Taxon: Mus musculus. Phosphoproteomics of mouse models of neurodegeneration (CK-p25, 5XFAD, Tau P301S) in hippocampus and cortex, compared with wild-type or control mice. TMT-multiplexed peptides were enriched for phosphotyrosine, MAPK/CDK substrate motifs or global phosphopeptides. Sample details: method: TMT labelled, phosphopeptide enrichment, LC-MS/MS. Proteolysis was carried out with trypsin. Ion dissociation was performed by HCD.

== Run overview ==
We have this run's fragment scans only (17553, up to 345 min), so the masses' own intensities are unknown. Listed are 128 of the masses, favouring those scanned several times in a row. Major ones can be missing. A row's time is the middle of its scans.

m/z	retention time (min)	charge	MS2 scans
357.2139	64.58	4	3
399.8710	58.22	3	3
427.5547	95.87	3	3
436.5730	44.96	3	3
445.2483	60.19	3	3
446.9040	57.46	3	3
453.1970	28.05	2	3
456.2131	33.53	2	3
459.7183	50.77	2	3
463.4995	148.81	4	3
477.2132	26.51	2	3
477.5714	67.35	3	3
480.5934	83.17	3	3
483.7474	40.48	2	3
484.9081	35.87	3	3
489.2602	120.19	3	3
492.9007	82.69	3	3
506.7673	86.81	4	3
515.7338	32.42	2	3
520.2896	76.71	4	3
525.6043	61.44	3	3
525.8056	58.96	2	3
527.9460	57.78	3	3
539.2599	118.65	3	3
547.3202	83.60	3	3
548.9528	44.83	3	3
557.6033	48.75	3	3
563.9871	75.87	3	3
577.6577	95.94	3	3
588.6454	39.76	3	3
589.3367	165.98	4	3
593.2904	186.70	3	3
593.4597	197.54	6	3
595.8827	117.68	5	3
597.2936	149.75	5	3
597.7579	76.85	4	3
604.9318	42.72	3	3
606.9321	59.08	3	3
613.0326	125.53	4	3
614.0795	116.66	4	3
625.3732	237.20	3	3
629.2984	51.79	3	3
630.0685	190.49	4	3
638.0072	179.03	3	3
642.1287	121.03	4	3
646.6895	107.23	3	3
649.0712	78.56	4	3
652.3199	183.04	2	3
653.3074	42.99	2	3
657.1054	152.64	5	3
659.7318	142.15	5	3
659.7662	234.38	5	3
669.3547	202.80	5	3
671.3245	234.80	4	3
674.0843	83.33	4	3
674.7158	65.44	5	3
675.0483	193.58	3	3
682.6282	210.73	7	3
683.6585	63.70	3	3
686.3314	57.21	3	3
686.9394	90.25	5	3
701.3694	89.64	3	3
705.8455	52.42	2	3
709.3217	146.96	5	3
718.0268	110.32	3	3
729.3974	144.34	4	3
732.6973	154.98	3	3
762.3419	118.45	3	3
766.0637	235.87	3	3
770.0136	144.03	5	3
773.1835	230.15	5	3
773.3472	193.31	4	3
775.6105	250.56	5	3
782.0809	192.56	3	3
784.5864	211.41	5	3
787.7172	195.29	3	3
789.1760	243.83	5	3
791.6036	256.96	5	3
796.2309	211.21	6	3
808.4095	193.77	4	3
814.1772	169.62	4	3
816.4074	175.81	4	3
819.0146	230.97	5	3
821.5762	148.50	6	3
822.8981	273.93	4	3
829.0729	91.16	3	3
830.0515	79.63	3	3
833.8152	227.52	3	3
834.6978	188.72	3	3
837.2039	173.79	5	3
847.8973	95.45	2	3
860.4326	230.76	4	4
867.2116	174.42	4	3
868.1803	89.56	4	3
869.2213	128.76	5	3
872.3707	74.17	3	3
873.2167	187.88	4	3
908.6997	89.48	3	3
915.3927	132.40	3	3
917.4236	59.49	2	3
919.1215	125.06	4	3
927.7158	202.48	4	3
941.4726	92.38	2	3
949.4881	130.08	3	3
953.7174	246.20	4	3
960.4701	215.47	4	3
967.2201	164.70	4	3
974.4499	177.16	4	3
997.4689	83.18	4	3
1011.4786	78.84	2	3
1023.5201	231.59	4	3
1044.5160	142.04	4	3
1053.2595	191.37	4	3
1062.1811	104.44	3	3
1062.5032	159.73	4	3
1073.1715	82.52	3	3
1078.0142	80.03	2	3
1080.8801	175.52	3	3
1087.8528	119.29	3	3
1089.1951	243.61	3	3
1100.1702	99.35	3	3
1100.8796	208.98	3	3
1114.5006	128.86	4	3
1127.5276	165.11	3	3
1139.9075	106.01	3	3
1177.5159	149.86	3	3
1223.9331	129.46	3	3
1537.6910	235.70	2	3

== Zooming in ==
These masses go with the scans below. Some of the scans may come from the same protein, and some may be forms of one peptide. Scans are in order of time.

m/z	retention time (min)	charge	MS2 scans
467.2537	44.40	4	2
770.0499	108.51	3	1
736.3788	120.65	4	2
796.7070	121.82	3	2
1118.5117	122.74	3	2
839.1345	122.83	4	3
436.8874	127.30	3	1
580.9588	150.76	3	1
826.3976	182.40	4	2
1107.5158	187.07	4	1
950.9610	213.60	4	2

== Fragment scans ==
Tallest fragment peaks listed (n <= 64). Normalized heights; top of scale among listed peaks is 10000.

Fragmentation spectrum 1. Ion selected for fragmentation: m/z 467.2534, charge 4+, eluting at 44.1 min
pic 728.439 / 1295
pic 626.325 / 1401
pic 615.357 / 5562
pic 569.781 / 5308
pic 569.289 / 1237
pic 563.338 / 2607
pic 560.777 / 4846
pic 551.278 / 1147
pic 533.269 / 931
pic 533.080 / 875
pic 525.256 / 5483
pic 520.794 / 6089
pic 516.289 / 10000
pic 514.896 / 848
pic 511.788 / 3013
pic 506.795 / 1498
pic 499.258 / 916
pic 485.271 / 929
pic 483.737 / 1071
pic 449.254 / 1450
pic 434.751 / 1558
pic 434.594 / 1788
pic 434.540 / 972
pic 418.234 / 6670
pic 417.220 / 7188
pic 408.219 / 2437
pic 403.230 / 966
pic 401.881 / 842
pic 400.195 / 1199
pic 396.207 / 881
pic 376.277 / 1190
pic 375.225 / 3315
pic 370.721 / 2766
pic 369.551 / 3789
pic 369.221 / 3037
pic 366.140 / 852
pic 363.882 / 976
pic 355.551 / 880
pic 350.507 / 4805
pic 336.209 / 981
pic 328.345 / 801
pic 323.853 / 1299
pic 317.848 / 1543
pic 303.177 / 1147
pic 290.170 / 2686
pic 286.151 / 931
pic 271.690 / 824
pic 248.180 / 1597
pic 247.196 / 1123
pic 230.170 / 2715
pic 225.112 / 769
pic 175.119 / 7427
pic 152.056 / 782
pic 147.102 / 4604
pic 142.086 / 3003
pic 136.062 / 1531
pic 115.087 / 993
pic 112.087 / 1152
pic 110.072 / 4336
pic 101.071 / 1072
Candidate: [TMT6plex]-RRES[Phospho]QTALVVNQR
Confidence in the match: 0.99
From: Transmembrane protein 100 (Tmem100, Q9CQG9)
Assigned peaks: Imm-Q 101.071; Imm-R-17 112.087; y1 175.119; cleaved tag 230.170; b2^2 271.690; y2-17 286.151; y2 303.177; b3^2 336.209; b4-98^2 370.721; y3-17 400.195; y3 417.220; b5-98^2 434.751; b5^2 483.737; b6-98^2 485.271; y4-17 499.258; y4 516.289; b7-98^2 520.794; b6-18^2 525.256; b7-18^2 560.777; b7^2 569.781; y5 615.357; b8^2 626.325; y6 728.439

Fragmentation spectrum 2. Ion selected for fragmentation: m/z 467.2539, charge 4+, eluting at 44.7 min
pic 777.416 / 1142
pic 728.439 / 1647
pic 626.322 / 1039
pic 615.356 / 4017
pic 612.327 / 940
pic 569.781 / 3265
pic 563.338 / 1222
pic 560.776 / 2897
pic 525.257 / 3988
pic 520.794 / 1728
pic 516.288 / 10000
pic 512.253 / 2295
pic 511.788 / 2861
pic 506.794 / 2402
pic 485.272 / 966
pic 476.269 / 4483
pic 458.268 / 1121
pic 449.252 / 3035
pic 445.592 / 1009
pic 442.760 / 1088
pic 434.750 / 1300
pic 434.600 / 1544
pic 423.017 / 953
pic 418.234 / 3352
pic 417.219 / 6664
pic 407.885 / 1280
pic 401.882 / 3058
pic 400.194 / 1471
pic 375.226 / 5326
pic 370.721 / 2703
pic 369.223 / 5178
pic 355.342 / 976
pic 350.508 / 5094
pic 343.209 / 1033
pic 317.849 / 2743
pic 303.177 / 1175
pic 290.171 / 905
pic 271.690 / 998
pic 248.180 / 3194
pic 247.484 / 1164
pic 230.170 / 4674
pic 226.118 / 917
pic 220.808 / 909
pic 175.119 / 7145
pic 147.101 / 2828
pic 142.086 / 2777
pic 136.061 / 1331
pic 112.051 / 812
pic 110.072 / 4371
The same precursor as scan 1. The peaks in common include that scan's b7^2, b8^2, y1, y2, y3, y4, y5 and y6.
Candidate: [TMT6plex]-RRES[Phospho]QTALVVNQR
Confidence in the match: 0.99
From: Transmembrane protein 100 (Tmem100, Q9CQG9)
Assigned peaks: y1 175.119; cleaved tag 230.170; b2^2 271.690; y2 303.177; b4-98^2 370.721; y3-17 400.194; y3 417.219; b5-98^2 434.750; precursor-98^4 442.760; b6-98^2 485.272; y4 516.288; b7-98^2 520.794; b6-18^2 525.257; b7-18^2 560.776; b7^2 569.781; y5 615.356; b8^2 626.322; y6 728.439

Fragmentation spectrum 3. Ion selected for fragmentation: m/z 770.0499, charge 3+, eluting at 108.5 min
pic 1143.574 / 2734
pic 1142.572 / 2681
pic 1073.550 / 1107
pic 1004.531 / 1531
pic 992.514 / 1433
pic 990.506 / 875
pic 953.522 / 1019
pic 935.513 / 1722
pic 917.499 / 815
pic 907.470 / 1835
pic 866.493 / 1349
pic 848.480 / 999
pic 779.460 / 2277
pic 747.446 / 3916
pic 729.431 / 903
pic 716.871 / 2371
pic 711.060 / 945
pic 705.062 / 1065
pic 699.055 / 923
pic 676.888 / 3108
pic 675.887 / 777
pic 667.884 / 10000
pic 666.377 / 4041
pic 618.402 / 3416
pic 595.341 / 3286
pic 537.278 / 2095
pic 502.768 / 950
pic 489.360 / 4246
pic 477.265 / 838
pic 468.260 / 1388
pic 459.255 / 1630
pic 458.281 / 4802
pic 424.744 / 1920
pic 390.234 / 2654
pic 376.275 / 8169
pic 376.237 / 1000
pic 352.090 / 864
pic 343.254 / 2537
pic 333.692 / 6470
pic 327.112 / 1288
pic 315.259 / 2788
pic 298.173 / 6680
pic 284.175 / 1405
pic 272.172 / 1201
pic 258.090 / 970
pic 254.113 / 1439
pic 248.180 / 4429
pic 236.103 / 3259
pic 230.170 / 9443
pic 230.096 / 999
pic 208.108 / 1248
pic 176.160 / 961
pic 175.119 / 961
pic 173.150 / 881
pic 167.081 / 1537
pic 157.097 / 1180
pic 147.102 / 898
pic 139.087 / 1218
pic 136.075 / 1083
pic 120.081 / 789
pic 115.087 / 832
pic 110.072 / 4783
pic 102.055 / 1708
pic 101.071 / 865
Candidate: [TMT6plex]-LDHALSSPSS[Phospho]PC[Carbamidomethyl]EEIK[TMT6plex]
Confidence in the match: 0.90
From: Phytanoyl-CoA hydroxylase-interacting protein-like (Phyhipl, Q8BGT8)
Assigned peaks: Imm-E 102.055; Imm-H 110.072; PC[Carbamidomethyl]-28 internal 230.096; cleaved tag 230.170; PC[Carbamidomethyl] internal 258.090; b3^2 298.173; a1 315.259; b4^2 333.692; b1 343.254; PSS[Phospho] internal 352.090; y1 376.275; b5^2 390.234; b6-18^2 424.744; b2 458.281; b7-18^2 468.260; b7^2 477.265; y2 489.360; y6^2 502.768; y7-98^2 537.278; b3 595.341; y3 618.402; b4 666.377; y4-18 729.431; y4 747.446; b5 779.460; b6-18 848.480; b6 866.493; y5 907.470; b7-18 935.513; b7 953.522; y6 1004.531; y7-98 1073.550

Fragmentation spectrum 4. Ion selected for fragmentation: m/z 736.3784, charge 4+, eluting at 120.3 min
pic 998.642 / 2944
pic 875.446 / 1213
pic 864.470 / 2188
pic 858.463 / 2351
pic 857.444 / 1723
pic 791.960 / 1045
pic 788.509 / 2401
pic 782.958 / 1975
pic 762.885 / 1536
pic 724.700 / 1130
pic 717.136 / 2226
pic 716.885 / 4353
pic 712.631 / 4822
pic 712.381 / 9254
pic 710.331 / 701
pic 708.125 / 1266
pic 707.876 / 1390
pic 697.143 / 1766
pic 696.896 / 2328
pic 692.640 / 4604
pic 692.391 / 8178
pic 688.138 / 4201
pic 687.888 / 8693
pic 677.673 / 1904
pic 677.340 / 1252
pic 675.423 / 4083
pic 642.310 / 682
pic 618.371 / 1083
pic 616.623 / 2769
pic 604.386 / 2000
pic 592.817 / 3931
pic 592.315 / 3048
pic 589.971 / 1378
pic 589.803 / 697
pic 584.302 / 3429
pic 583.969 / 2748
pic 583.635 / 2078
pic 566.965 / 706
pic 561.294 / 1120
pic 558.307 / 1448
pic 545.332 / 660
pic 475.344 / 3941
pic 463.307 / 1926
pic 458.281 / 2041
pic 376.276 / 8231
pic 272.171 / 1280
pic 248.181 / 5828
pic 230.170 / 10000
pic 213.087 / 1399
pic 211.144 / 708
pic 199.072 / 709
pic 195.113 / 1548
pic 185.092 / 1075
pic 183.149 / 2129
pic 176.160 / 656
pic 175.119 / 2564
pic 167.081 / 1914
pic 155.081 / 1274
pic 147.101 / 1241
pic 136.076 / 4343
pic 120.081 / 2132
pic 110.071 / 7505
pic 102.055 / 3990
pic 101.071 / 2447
Candidate: [TMT6plex]-LDNVGETRS[Phospho]PQDRS[Phospho]PILAEVK[TMT6plex]
Confidence in the match: 0.80
Also possible: [TMT6plex]-LDNVGET[Phospho]RSPQDRS[Phospho]PILAEVK[TMT6plex] (0.10)
Too few site-determining ions to place the modification firmly.
From: Voltage-gated delayed rectifier potassium channel KCNH1 (Kcnh1, Q60603)
Assigned peaks (first sequence): Imm-Q 101.071; Imm-E 102.055; cleaved tag 230.170; y1 376.276; b2 458.281; y2 475.344; b9-98^2 592.315; b9-98^2 13C 592.817; y3 604.386; y4 675.423; y5 788.509; y7 998.642

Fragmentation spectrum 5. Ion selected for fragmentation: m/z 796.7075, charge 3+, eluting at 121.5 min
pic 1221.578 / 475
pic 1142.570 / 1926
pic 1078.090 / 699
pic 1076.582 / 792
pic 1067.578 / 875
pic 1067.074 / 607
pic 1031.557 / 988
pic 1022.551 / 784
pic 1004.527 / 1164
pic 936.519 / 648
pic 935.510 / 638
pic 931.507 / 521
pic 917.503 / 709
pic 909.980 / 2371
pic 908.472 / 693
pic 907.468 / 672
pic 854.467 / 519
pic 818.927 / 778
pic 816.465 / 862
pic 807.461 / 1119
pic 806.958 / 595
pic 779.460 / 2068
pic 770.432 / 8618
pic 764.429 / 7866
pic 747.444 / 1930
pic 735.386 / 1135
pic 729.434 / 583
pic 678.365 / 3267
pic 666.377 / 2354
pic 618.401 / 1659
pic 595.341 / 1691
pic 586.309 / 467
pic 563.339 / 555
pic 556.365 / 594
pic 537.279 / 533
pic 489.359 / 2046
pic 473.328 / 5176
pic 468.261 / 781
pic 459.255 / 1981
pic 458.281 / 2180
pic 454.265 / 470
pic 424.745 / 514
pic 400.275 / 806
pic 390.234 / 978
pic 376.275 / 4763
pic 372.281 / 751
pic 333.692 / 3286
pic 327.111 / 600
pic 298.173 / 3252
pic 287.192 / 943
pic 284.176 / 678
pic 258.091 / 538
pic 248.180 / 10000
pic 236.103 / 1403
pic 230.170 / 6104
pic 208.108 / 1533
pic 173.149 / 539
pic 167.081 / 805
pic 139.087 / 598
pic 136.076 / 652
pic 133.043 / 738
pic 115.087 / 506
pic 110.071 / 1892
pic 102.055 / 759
Relative to scan 3, this peptide measures about 79.97 Da heavier. Shared peaks include scan 3's b5, b5^2, y1, y2, y3, y4, y5 and y6.
Candidate: [TMT6plex]-LDHALS[Phospho]SPSS[Phospho]PC[Carbamidomethyl]EEIK[TMT6plex]
Confidence in the match: 0.65
Also possible: [TMT6plex]-LDHALSS[Phospho]PSS[Phospho]PC[Carbamidomethyl]EEIK[TMT6plex] (0.25); [TMT6plex]-LDHALS[Phospho]SPS[Phospho]SPC[Carbamidomethyl]EEIK[TMT6plex] (0.05)
Too few site-determining ions to place the modification firmly.
From: Phytanoyl-CoA hydroxylase-interacting protein-like (Phyhipl, Q8BGT8)
Assigned peaks (first sequence): Imm-E 102.055; Imm-H 110.071; Imm-C(cam) 133.043; cleaved tag 230.170; b3^2 298.173; b4^2 333.692; y1 376.275; b5^2 390.234; b6-98^2 424.745; b2 458.281; b7-98^2 468.261; y2 489.359; y7-98^2 537.279; b3 595.341; y3 618.401; b4 666.377; y4-18 729.434; y4 747.444; b5 779.460; y5 907.468; y5 13C 908.472; b7-98 935.510; b7-98 13C 936.519; y6 1004.527

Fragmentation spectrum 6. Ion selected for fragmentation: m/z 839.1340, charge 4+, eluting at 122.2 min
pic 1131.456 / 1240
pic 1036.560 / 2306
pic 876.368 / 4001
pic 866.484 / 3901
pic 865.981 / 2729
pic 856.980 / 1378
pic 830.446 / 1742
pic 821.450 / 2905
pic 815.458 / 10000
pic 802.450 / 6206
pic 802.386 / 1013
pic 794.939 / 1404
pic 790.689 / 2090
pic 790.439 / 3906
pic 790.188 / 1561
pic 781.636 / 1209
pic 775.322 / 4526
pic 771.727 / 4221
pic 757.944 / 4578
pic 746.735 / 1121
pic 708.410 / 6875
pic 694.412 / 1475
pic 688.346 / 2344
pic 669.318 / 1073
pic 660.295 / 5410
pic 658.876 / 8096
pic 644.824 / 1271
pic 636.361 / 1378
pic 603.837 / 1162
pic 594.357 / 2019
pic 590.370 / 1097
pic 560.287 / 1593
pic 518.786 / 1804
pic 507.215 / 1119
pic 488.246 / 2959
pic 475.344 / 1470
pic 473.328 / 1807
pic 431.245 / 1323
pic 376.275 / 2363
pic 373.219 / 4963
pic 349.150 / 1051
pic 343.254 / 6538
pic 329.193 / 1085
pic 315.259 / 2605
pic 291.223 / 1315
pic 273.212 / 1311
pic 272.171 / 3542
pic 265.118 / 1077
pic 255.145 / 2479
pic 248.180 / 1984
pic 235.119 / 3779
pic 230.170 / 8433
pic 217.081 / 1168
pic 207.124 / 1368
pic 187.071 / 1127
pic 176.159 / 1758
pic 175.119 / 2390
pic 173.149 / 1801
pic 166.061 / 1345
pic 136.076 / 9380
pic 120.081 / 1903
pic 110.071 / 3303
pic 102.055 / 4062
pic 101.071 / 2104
Candidate: [TMT6plex]-LPSSTDK[TMT6plex]EVVDTLS[Phospho]NGS[Phospho]ETDGDDTPR
Confidence in the match: 0.80
Also possible: [TMT6plex]-LPSSTDK[TMT6plex]EVVDT[Phospho]LSNGS[Phospho]ETDGDDTPR (0.15)
Too few site-determining ions to place the modification firmly.
From: Trafficking protein particle complex subunit 12 (Trappc12, Q8K2L8)
Assigned peaks (first sequence): Imm-E 102.055; y1 175.119; TD internal 217.081; cleaved tag 230.170; y2-17 255.145; y2 272.171; a1 315.259; b1 343.254; y3 373.219; y4 488.246; b7^2 594.357; b8^2 658.876; y6 660.295; b9^2 708.410; y13-18^2 746.735; b10^2 757.944; y7 775.322; a6 802.450; b11^2 815.458; b6 830.446; b12-18^2 856.980; b12^2 865.981; b12^2 13C 866.484; y8 876.368; y11-98 1131.456

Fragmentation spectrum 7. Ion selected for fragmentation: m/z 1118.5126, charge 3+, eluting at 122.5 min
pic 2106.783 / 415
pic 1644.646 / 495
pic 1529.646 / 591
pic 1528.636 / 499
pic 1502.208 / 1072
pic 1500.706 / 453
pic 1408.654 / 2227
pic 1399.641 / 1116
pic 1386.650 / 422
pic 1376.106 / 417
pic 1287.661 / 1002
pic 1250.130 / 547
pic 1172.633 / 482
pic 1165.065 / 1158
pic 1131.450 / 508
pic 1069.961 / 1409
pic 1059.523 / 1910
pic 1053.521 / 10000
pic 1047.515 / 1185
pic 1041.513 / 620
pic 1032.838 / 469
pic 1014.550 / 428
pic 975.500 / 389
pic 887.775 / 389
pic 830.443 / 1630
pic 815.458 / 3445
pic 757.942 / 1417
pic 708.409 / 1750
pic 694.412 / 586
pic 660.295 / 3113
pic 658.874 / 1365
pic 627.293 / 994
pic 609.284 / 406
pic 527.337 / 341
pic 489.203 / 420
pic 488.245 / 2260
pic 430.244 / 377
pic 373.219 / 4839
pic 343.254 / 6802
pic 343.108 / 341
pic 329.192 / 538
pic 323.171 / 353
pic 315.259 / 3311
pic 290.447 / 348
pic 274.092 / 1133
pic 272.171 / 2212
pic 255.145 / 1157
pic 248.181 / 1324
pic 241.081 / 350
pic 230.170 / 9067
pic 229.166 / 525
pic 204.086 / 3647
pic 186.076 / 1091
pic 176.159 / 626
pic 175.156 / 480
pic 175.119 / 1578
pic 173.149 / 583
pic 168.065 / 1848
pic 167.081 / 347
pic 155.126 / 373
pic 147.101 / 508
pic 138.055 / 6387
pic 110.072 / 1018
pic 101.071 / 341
Candidate: [TMT6plex]-LPSSTDK[TMT6plex]EVVDTLS[Phospho]NGSET[Phospho]DGDDTPR
Confidence in the match: 0.30
Also possible: [TMT6plex]-LPSSTDK[TMT6plex]EVVDTLS[Phospho]NGS[Phospho]ETDGDDTPR (0.25); [TMT6plex]-LPSSTDK[TMT6plex]EVVDT[Phospho]LSNGSET[Phospho]DGDDTPR (0.20); [TMT6plex]-LPSSTDK[TMT6plex]EVVDT[Phospho]LSNGS[Phospho]ETDGDDTPR (0.20)
Too few site-determining ions to place the modification firmly.
From: Trafficking protein particle complex subunit 12 (Trappc12, Q8K2L8)
Assigned peaks (first sequence): y1 175.119; cleaved tag 230.170; y2-17 255.145; y2 272.171; a1 315.259; b1 343.254; y3 373.219; y4 488.245; b3 527.337; b8^2 658.874; y6 660.295; b9^2 708.409; b10^2 757.942; b11^2 815.458; b6 830.443; y11-98 1131.450

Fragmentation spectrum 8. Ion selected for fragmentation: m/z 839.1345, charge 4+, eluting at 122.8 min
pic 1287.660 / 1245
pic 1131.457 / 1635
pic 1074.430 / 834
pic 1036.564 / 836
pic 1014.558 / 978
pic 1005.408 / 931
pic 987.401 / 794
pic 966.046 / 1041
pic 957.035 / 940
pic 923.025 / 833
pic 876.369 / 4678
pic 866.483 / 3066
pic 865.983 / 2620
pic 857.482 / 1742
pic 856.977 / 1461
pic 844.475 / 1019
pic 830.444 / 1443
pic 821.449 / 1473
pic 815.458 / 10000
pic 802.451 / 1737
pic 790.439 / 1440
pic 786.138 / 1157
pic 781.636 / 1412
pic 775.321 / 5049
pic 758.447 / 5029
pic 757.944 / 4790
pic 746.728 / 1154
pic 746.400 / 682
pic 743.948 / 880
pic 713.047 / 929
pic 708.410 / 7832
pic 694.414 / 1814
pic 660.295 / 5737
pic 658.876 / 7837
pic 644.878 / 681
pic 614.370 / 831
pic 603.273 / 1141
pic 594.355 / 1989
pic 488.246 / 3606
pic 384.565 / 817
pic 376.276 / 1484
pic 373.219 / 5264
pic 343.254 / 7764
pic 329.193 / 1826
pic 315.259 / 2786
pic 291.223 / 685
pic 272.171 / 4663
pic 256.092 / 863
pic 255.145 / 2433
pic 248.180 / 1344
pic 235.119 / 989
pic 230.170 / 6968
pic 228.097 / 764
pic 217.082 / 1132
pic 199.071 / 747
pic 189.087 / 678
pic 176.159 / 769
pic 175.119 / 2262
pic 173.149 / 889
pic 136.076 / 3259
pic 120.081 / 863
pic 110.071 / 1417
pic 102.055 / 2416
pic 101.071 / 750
Candidate: [TMT6plex]-LPSSTDK[TMT6plex]EVVDTLS[Phospho]NGS[Phospho]ETDGDDTPR
Confidence in the match: 0.75
Also possible: [TMT6plex]-LPSSTDK[TMT6plex]EVVDT[Phospho]LSNGS[Phospho]ETDGDDTPR (0.25)
Too few site-determining ions to place the modification firmly.
From: Trafficking protein particle complex subunit 12 (Trappc12, Q8K2L8)
Assigned peaks (first sequence): Imm-E 102.055; y1 175.119; ST internal 189.087; TD-18 internal 199.071; TD internal 217.082; cleaved tag 230.170; y2-17 255.145; y2 272.171; a1 315.259; b1 343.254; y3 373.219; y4 488.246; b7^2 594.355; y5 603.273; b4 614.370; b8^2 658.876; y6 660.295; b9^2 708.410; y13-18^2 746.728; b10^2 757.944; b10^2 13C 758.447; y7 775.321; a6 802.451; b11^2 815.458; b6 830.444; b12-18^2 856.977; b12-18^2 13C 857.482; b12^2 865.983; b12^2 13C 866.483; y8 876.369; b14-98^2 957.035; y9-18 987.401; y9 1005.408; y10-98 1074.430; y11-98 1131.457

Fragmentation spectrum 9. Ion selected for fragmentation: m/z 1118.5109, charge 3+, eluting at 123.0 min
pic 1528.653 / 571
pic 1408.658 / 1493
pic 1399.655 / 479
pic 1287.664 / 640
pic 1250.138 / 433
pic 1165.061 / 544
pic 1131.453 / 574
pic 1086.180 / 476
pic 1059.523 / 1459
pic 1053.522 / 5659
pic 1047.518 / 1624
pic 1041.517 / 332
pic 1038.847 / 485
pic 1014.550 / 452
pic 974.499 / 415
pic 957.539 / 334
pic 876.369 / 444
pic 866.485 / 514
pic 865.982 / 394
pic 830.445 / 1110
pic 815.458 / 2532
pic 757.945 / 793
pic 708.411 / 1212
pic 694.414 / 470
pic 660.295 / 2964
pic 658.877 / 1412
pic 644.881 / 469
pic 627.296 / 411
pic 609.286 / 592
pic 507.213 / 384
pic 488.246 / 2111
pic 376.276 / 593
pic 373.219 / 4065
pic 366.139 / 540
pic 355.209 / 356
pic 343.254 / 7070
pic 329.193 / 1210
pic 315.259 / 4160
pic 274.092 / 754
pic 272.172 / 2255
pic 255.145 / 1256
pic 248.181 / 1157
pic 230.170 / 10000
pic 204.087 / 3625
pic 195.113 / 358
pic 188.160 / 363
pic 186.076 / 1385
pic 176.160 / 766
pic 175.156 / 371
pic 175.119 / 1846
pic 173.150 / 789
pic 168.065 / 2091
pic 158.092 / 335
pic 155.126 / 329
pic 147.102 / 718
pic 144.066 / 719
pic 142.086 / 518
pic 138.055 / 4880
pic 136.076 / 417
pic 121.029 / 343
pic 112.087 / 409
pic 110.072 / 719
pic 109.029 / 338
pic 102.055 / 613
Candidate: [TMT6plex]-LPSSTDK[TMT6plex]EVVDTLS[Phospho]NGS[Phospho]ETDGDDTPR
Confidence in the match: 0.85
Also possible: [TMT6plex]-LPSSTDK[TMT6plex]EVVDT[Phospho]LSNGS[Phospho]ETDGDDTPR (0.10)
Too few site-determining ions to place the modification firmly.
From: Trafficking protein particle complex subunit 12 (Trappc12, Q8K2L8)
Assigned peaks (first sequence): Imm-E 102.055; Imm-R-17 112.087; y1-17 158.092; y1 175.119; cleaved tag 230.170; y2-17 255.145; y2 272.172; a1 315.259; b1 343.254; y3-18 355.209; y3 373.219; y4 488.246; b8^2 658.877; y6 660.295; b9^2 708.411; b10^2 757.945; b11^2 815.458; b6 830.445; b12^2 865.982; b12^2 13C 866.485; y8 876.369; y11-98 1131.453

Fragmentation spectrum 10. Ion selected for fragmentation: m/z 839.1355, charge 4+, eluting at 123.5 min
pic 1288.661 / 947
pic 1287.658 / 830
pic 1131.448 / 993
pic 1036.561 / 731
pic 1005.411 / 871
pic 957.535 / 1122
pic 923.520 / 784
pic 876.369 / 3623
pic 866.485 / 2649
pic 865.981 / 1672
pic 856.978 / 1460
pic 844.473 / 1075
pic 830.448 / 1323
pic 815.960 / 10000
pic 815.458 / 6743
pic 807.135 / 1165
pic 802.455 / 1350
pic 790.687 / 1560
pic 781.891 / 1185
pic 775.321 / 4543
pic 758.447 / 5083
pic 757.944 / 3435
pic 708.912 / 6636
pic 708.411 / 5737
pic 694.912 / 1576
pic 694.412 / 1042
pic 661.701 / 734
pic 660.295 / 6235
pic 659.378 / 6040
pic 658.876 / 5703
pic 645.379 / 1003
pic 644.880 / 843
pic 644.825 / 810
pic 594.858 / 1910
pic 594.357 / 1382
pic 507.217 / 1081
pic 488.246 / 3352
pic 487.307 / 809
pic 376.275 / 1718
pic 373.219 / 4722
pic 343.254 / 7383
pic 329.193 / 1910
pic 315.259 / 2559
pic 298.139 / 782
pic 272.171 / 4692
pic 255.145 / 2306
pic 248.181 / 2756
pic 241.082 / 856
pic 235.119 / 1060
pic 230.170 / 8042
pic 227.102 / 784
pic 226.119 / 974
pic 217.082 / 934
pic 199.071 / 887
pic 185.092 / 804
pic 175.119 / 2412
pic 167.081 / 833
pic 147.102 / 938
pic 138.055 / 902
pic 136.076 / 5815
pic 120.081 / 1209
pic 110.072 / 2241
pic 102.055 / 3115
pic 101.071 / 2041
The same neutral mass as scan 9, in a different charge state and at about the same time. Shared peaks include scan 9's b11^2, b12^2, y1, y2, y3, y4, y6 and y8.
Candidate: [TMT6plex]-LPSSTDK[TMT6plex]EVVDTLS[Phospho]NGS[Phospho]ETDGDDTPR
Confidence in the match: 0.70
Also possible: [TMT6plex]-LPSSTDK[TMT6plex]EVVDT[Phospho]LSNGS[Phospho]ETDGDDTPR (0.20); [TMT6plex]-LPSSTDK[TMT6plex]EVVDT[Phospho]LS[Phospho]NGSETDGDDTPR (0.05)
Too few site-determining ions to place the modification firmly.
From: Trafficking protein particle complex subunit 12 (Trappc12, Q8K2L8)
Assigned peaks (first sequence): Imm-E 102.055; PS-18 internal 167.081; y1 175.119; PS internal 185.092; TD-18 internal 199.071; TD internal 217.082; cleaved tag 230.170; y2-17 255.145; y2 272.171; a1 315.259; b1 343.254; y3 373.219; K[TMT6plex]E internal 487.307; y4 488.246; b7^2 594.357; b7^2 13C 594.858; b8^2 658.876; b8^2 13C 659.378; y6 660.295; b9^2 708.411; b9^2 13C 708.912; b10^2 757.944; b10^2 13C 758.447; y7 775.321; a6 802.455; b11^2 815.458; b11^2 13C 815.960; b6 830.448; b12-18^2 856.978; b12^2 865.981; b12^2 13C 866.485; y8 876.369; y9 1005.411; y11-98 1131.448

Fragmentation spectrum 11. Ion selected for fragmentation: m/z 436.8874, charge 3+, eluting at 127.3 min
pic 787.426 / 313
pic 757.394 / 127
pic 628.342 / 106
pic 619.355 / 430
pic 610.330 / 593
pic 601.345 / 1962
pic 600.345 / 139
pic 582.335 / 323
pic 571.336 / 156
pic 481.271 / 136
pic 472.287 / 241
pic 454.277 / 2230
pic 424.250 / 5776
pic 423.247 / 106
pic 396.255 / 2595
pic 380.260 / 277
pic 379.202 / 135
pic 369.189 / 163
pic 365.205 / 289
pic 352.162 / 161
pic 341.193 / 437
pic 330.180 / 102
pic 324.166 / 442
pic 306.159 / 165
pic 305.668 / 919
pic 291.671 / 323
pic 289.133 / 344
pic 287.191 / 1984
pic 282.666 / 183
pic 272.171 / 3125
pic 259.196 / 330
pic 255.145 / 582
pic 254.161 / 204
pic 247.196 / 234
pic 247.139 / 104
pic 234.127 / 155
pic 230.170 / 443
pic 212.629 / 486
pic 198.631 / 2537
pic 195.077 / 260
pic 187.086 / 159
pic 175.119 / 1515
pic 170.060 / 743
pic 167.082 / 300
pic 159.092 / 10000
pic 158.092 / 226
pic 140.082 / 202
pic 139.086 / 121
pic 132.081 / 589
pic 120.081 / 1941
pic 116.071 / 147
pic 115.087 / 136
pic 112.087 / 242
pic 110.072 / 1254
Candidate: [TMT6plex]-GHWFLS[Phospho]PR
Confidence in the match: 0.99
From: Phytanoyl-CoA hydroxylase-interacting protein-like (Phyhipl, Q8BGT8) (or a close relative)
Assigned peaks: Imm-H 110.072; Imm-R-17 112.087; Imm-F 120.081; y1-17 158.092; Imm-W 159.092; y1 175.119; b2^2 212.629; cleaved tag 230.170; y2-18 254.161; y2-17 255.145; a1 259.196; y2 272.171; b1 287.191; b3^2 305.668; y3-98 341.193; b4^2 379.202; a2 396.255; b2 424.250; y4-98 454.277; a3 582.335; y5-98 601.345; b3 610.330; b4 757.394; y6-98 787.426

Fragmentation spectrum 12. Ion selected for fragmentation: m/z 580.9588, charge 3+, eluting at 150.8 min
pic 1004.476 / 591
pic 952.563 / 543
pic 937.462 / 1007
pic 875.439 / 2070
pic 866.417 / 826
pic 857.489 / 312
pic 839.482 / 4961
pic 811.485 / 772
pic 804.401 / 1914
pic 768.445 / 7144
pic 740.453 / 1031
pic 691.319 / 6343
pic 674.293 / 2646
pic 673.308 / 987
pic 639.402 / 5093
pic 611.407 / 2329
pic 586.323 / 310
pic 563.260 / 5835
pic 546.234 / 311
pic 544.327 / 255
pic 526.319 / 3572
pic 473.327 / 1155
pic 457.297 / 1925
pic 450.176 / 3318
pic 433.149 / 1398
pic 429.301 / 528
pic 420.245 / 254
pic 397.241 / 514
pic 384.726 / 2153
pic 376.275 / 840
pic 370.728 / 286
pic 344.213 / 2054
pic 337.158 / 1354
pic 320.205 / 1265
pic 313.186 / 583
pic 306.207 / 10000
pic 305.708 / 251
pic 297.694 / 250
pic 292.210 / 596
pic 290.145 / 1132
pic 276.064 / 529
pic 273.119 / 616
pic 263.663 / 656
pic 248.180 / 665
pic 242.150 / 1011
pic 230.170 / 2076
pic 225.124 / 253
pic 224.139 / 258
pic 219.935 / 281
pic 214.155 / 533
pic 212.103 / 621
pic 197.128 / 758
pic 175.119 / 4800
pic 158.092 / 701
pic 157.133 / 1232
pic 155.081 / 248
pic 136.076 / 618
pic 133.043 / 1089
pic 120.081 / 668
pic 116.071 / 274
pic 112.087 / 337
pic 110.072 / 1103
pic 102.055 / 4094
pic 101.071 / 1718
Candidate: [TMT6plex]-NLS[Phospho]LEAIQLC[Carbamidomethyl]DR
Confidence in the match: 0.99
From: Phytanoyl-CoA hydroxylase-interacting protein-like (Phyhipl, Q8BGT8)
Assigned peaks: Imm-Q 101.071; Imm-E 102.055; Imm-R-17 112.087; Imm-C(cam) 133.043; y1-17 158.092; y1 175.119; IQ-28 internal 214.155; cleaved tag 230.170; IQ internal 242.150; y2-17 273.119; C[Carbamidomethyl]D internal 276.064; y2 290.145; AIQ internal 313.186; y5-18^2 337.158; b1 344.213; a2 429.301; y3-17 433.149; y3 450.176; b2 457.297; b3-98 526.319; y4-17 546.234; y4 563.260; b4-98 639.402; y5-18 673.308; y5-17 674.293; y5 691.319; b5-98 768.445; y6 804.401; b6-98 839.482; b5 866.417; y7 875.439; b6 937.462; b7-98 952.563; y8 1004.476

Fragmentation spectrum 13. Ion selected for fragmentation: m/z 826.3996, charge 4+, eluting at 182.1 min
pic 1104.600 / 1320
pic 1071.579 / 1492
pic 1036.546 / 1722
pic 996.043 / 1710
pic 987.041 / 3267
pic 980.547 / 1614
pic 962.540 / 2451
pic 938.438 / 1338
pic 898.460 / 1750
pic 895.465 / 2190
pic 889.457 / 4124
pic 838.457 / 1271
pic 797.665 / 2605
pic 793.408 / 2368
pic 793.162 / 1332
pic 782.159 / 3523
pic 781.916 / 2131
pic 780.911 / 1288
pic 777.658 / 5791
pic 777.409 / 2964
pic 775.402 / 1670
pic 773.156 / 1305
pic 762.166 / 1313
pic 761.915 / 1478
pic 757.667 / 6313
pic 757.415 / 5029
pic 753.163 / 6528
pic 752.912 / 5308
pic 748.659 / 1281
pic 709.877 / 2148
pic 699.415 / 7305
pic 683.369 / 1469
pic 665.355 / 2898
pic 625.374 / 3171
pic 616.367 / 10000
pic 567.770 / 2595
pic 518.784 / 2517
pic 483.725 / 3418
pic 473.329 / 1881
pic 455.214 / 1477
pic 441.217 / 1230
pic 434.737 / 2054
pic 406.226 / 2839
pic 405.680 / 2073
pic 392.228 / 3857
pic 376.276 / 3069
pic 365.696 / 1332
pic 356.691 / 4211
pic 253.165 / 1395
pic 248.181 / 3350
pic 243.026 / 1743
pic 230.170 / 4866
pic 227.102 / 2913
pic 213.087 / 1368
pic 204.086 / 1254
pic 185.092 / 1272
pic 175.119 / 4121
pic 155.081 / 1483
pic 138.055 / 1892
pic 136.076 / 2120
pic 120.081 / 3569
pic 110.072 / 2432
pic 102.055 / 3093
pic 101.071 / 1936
Candidate: no confident match

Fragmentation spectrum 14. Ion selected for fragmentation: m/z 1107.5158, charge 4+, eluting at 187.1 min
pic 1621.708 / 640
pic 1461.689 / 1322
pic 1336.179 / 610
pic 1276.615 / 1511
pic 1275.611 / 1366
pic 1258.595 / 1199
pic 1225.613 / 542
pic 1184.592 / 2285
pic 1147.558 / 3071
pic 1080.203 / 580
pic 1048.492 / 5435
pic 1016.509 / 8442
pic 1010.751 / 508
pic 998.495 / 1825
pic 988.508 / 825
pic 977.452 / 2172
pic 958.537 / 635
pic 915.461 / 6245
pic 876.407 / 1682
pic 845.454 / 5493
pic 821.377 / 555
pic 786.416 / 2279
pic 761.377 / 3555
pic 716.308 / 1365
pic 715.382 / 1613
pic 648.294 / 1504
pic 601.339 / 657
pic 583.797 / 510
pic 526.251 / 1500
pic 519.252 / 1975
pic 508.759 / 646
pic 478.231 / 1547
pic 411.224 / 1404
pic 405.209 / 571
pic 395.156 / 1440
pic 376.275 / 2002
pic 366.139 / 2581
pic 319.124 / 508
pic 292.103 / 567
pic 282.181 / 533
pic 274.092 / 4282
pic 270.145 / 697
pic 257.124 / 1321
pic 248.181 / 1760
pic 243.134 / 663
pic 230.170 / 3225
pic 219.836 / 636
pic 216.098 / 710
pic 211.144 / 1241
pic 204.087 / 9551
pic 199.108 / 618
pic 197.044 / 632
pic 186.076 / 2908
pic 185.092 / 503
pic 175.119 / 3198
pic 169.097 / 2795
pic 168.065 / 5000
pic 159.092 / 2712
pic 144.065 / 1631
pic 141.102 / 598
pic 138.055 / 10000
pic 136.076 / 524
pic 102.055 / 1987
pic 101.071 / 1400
Candidate: [TMT6plex]-IEENAETPALEDSLSS[Phospho]PLESQQQC[Carbamidomethyl]WQVATDIENTER
Confidence in the match: 0.50
Also possible: [TMT6plex]-IEENAETPALEDS[Phospho]LSSPLESQQQC[Carbamidomethyl]WQVATDIENTER (0.20); [TMT6plex]-IEENAETPALEDSLS[Phospho]SPLESQQQC[Carbamidomethyl]WQVATDIENTER (0.15); [TMT6plex]-IEENAETPALEDSLSSPLES[Phospho]QQQC[Carbamidomethyl]WQVATDIENTER (0.15)
Too few site-determining ions to place the modification firmly.
From: Regulator of G-protein signaling 7-binding protein (Rgs7bp, Q8BQP9)
Assigned peaks (first sequence): Imm-Q 101.071; Imm-E 102.055; PA-28 internal 141.102; Imm-W 159.092; PA internal 169.097; y1 175.119; TP internal 199.108; PL internal 211.144; SQ internal 216.098; cleaved tag 230.170; LE internal 243.134; QQ internal 257.124; TPA internal 270.145; PAL internal 282.181; y3 405.209; PALE internal 411.224; y4 519.252; PALED internal 526.251; b3 601.339; y5 648.294; b4 715.382; y6 761.377; b5 786.416; y7 876.407; b6 915.461; y8 977.452; a7 988.508; b7-18 998.495; b7 1016.509; y9 1048.492; y10 1147.558; b9 1184.592; y11-17 1258.595; y11 1275.611; y11 13C 1276.615; y12 1461.689

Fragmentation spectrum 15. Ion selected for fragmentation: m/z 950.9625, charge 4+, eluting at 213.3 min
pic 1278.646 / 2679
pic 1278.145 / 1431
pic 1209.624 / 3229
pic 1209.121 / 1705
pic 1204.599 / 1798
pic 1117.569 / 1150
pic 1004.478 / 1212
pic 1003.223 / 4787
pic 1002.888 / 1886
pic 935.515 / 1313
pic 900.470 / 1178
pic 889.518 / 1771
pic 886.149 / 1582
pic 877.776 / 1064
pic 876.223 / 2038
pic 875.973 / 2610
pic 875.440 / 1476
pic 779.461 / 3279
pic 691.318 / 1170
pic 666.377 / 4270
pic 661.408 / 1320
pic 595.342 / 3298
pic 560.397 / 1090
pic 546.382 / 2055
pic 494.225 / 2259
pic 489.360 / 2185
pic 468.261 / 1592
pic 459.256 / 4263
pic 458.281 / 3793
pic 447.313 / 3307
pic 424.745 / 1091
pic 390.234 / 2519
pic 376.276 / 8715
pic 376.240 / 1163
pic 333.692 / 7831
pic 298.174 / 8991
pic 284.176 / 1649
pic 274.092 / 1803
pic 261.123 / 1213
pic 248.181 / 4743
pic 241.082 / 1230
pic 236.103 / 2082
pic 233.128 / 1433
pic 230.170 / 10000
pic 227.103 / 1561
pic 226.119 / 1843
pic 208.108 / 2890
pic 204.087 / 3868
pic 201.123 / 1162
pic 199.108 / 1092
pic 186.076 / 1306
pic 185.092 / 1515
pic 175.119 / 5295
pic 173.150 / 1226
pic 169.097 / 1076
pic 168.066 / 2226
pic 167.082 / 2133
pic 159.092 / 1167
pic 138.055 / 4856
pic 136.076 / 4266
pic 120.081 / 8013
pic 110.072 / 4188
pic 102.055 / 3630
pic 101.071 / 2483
Candidate: [TMT6plex]-LDHALS[Phospho]SPSS[Phospho]PC[Carbamidomethyl]EEIK[TMT6plex]NLSLEAIQLC[Carbamidomethyl]DR
Confidence in the match: 0.40
Also possible: [TMT6plex]-LDHALSS[Phospho]PSS[Phospho]PC[Carbamidomethyl]EEIK[TMT6plex]NLSLEAIQLC[Carbamidomethyl]DR (0.30); [TMT6plex]-LDHALS[Phospho]SPS[Phospho]SPC[Carbamidomethyl]EEIK[TMT6plex]NLSLEAIQLC[Carbamidomethyl]DR (0.10); [TMT6plex]-LDHALSS[Phospho]PS[Phospho]SPC[Carbamidomethyl]EEIK[TMT6plex]NLSLEAIQLC[Carbamidomethyl]DR (0.05)
Too few site-determining ions to place the modification firmly.
From: Phytanoyl-CoA hydroxylase-interacting protein-like (Phyhipl, Q8BGT8)
Assigned peaks (first sequence): Imm-Q 101.071; Imm-E 102.055; Imm-H 110.072; y1 175.119; cleaved tag 230.170; b3^2 298.174; b4^2 333.692; b5^2 390.234; b6-98^2 424.745; b2 458.281; b7-98^2 468.261; b3 595.342; b4 666.377; y5 691.318; b5 779.461; y7 875.440; b7-98 935.515; y8 1004.478; y9 1117.569; y10 1204.599; y18^2 1209.121; y18^2 13C 1209.624

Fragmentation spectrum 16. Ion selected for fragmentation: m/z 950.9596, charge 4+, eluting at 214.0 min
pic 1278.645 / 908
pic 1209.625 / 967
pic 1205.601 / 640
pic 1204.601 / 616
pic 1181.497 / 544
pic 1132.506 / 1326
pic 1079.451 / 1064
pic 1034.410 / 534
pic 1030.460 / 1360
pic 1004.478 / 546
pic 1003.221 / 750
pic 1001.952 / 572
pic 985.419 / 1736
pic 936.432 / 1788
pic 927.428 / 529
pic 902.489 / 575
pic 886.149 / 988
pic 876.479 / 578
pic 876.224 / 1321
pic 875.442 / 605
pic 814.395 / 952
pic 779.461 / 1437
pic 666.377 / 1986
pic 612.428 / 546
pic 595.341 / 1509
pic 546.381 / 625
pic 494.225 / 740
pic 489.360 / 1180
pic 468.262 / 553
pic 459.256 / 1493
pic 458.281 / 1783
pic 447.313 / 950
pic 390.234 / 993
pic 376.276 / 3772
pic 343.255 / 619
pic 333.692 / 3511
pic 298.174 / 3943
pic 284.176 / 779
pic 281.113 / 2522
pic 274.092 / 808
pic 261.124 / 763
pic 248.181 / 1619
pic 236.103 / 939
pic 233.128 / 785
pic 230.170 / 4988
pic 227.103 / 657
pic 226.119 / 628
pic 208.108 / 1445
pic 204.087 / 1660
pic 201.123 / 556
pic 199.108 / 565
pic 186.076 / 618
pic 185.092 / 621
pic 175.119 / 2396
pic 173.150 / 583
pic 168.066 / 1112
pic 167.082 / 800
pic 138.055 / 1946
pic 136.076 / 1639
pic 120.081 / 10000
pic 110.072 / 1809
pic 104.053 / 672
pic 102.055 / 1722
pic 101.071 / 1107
Compared with scan 3, this peptide measures about 1492.68 Da heavier. Recurring here: scan 3's b1, b2, b3, b3^2, b4, b4^2, b5 and b5^2.
Candidate: [TMT6plex]-LDHALSS[Phospho]PSS[Phospho]PC[Carbamidomethyl]EEIK[TMT6plex]NLSLEAIQLC[Carbamidomethyl]DR
Confidence in the match: 0.60
Also possible: [TMT6plex]-LDHALSS[Phospho]PS[Phospho]SPC[Carbamidomethyl]EEIK[TMT6plex]NLSLEAIQLC[Carbamidomethyl]DR (0.15); [TMT6plex]-LDHALS[Phospho]SPSS[Phospho]PC[Carbamidomethyl]EEIK[TMT6plex]NLSLEAIQLC[Carbamidomethyl]DR (0.10); none of these (0.15)
Too few site-determining ions to place the modification firmly.
From: Phytanoyl-CoA hydroxylase-interacting protein-like (Phyhipl, Q8BGT8), if the peptide is right
Assigned peaks (first sequence): Imm-Q 101.071; Imm-E 102.055; Imm-H 110.072; y1 175.119; cleaved tag 230.170; b3^2 298.174; b4^2 333.692; b1 343.255; b5^2 390.234; b2 458.281; b7-98^2 468.262; b3 595.341; b4 666.377; b5 779.461; y7 875.442; y8 1004.478; y10 1204.601; y10 13C 1205.601

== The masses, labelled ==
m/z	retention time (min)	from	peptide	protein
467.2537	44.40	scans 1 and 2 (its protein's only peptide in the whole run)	[TMT6plex]-RRES[Phospho]QTALVVNQR	Tmem100 (rests on one peptide)
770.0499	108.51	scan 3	[TMT6plex]-LDHALSSPSS[Phospho]PC[Carbamidomethyl]EEIK[TMT6plex]	Phyhipl
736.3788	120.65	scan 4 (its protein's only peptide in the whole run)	[TMT6plex]-LDNVGETRS[Phospho]PQDRS[Phospho]PILAEVK[TMT6plex] (site uncertain)	Kcnh1 (rests on one peptide)
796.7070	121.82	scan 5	[TMT6plex]-LDHALS[Phospho]SPSS[Phospho]PC[Carbamidomethyl]EEIK[TMT6plex] (site uncertain)	Phyhipl
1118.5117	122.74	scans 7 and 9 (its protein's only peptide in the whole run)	[TMT6plex]-LPSSTDK[TMT6plex]EVVDTLS[Phospho]NGS[Phospho]ETDGDDTPR (site uncertain)	Trappc12 (rests on one peptide)
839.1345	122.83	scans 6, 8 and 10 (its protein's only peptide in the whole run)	[TMT6plex]-LPSSTDK[TMT6plex]EVVDTLS[Phospho]NGS[Phospho]ETDGDDTPR (site uncertain)	Trappc12 (rests on one peptide)
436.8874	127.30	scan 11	[TMT6plex]-GHWFLS[Phospho]PR	Phyhipl (or a close relative)
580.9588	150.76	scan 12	[TMT6plex]-NLS[Phospho]LEAIQLC[Carbamidomethyl]DR	Phyhipl
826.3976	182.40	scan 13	unassigned	-
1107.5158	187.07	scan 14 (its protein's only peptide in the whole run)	[TMT6plex]-IEENAETPALEDSLSS[Phospho]PLESQQQC[Carbamidomethyl]WQVATDIENTER (site uncertain)	Rgs7bp (rests on one peptide)
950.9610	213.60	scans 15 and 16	[TMT6plex]-LDHALSS[Phospho]PSS[Phospho]PC[Carbamidomethyl]EEIK[TMT6plex]NLSLEAIQLC[Carbamidomethyl]DR (uncertain)	Phyhipl, if the peptide is right

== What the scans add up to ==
- Scans 3, 5, 11, 12 and 15: 4 peptides of Phytanoyl-CoA hydroxylase-interacting protein-like (Phyhipl, Q8BGT8). These scans cover residues 6-33 and 119-126 of its 375 residues. 1 of the peptides could also come from a close relative. Scan 16 may belong here too.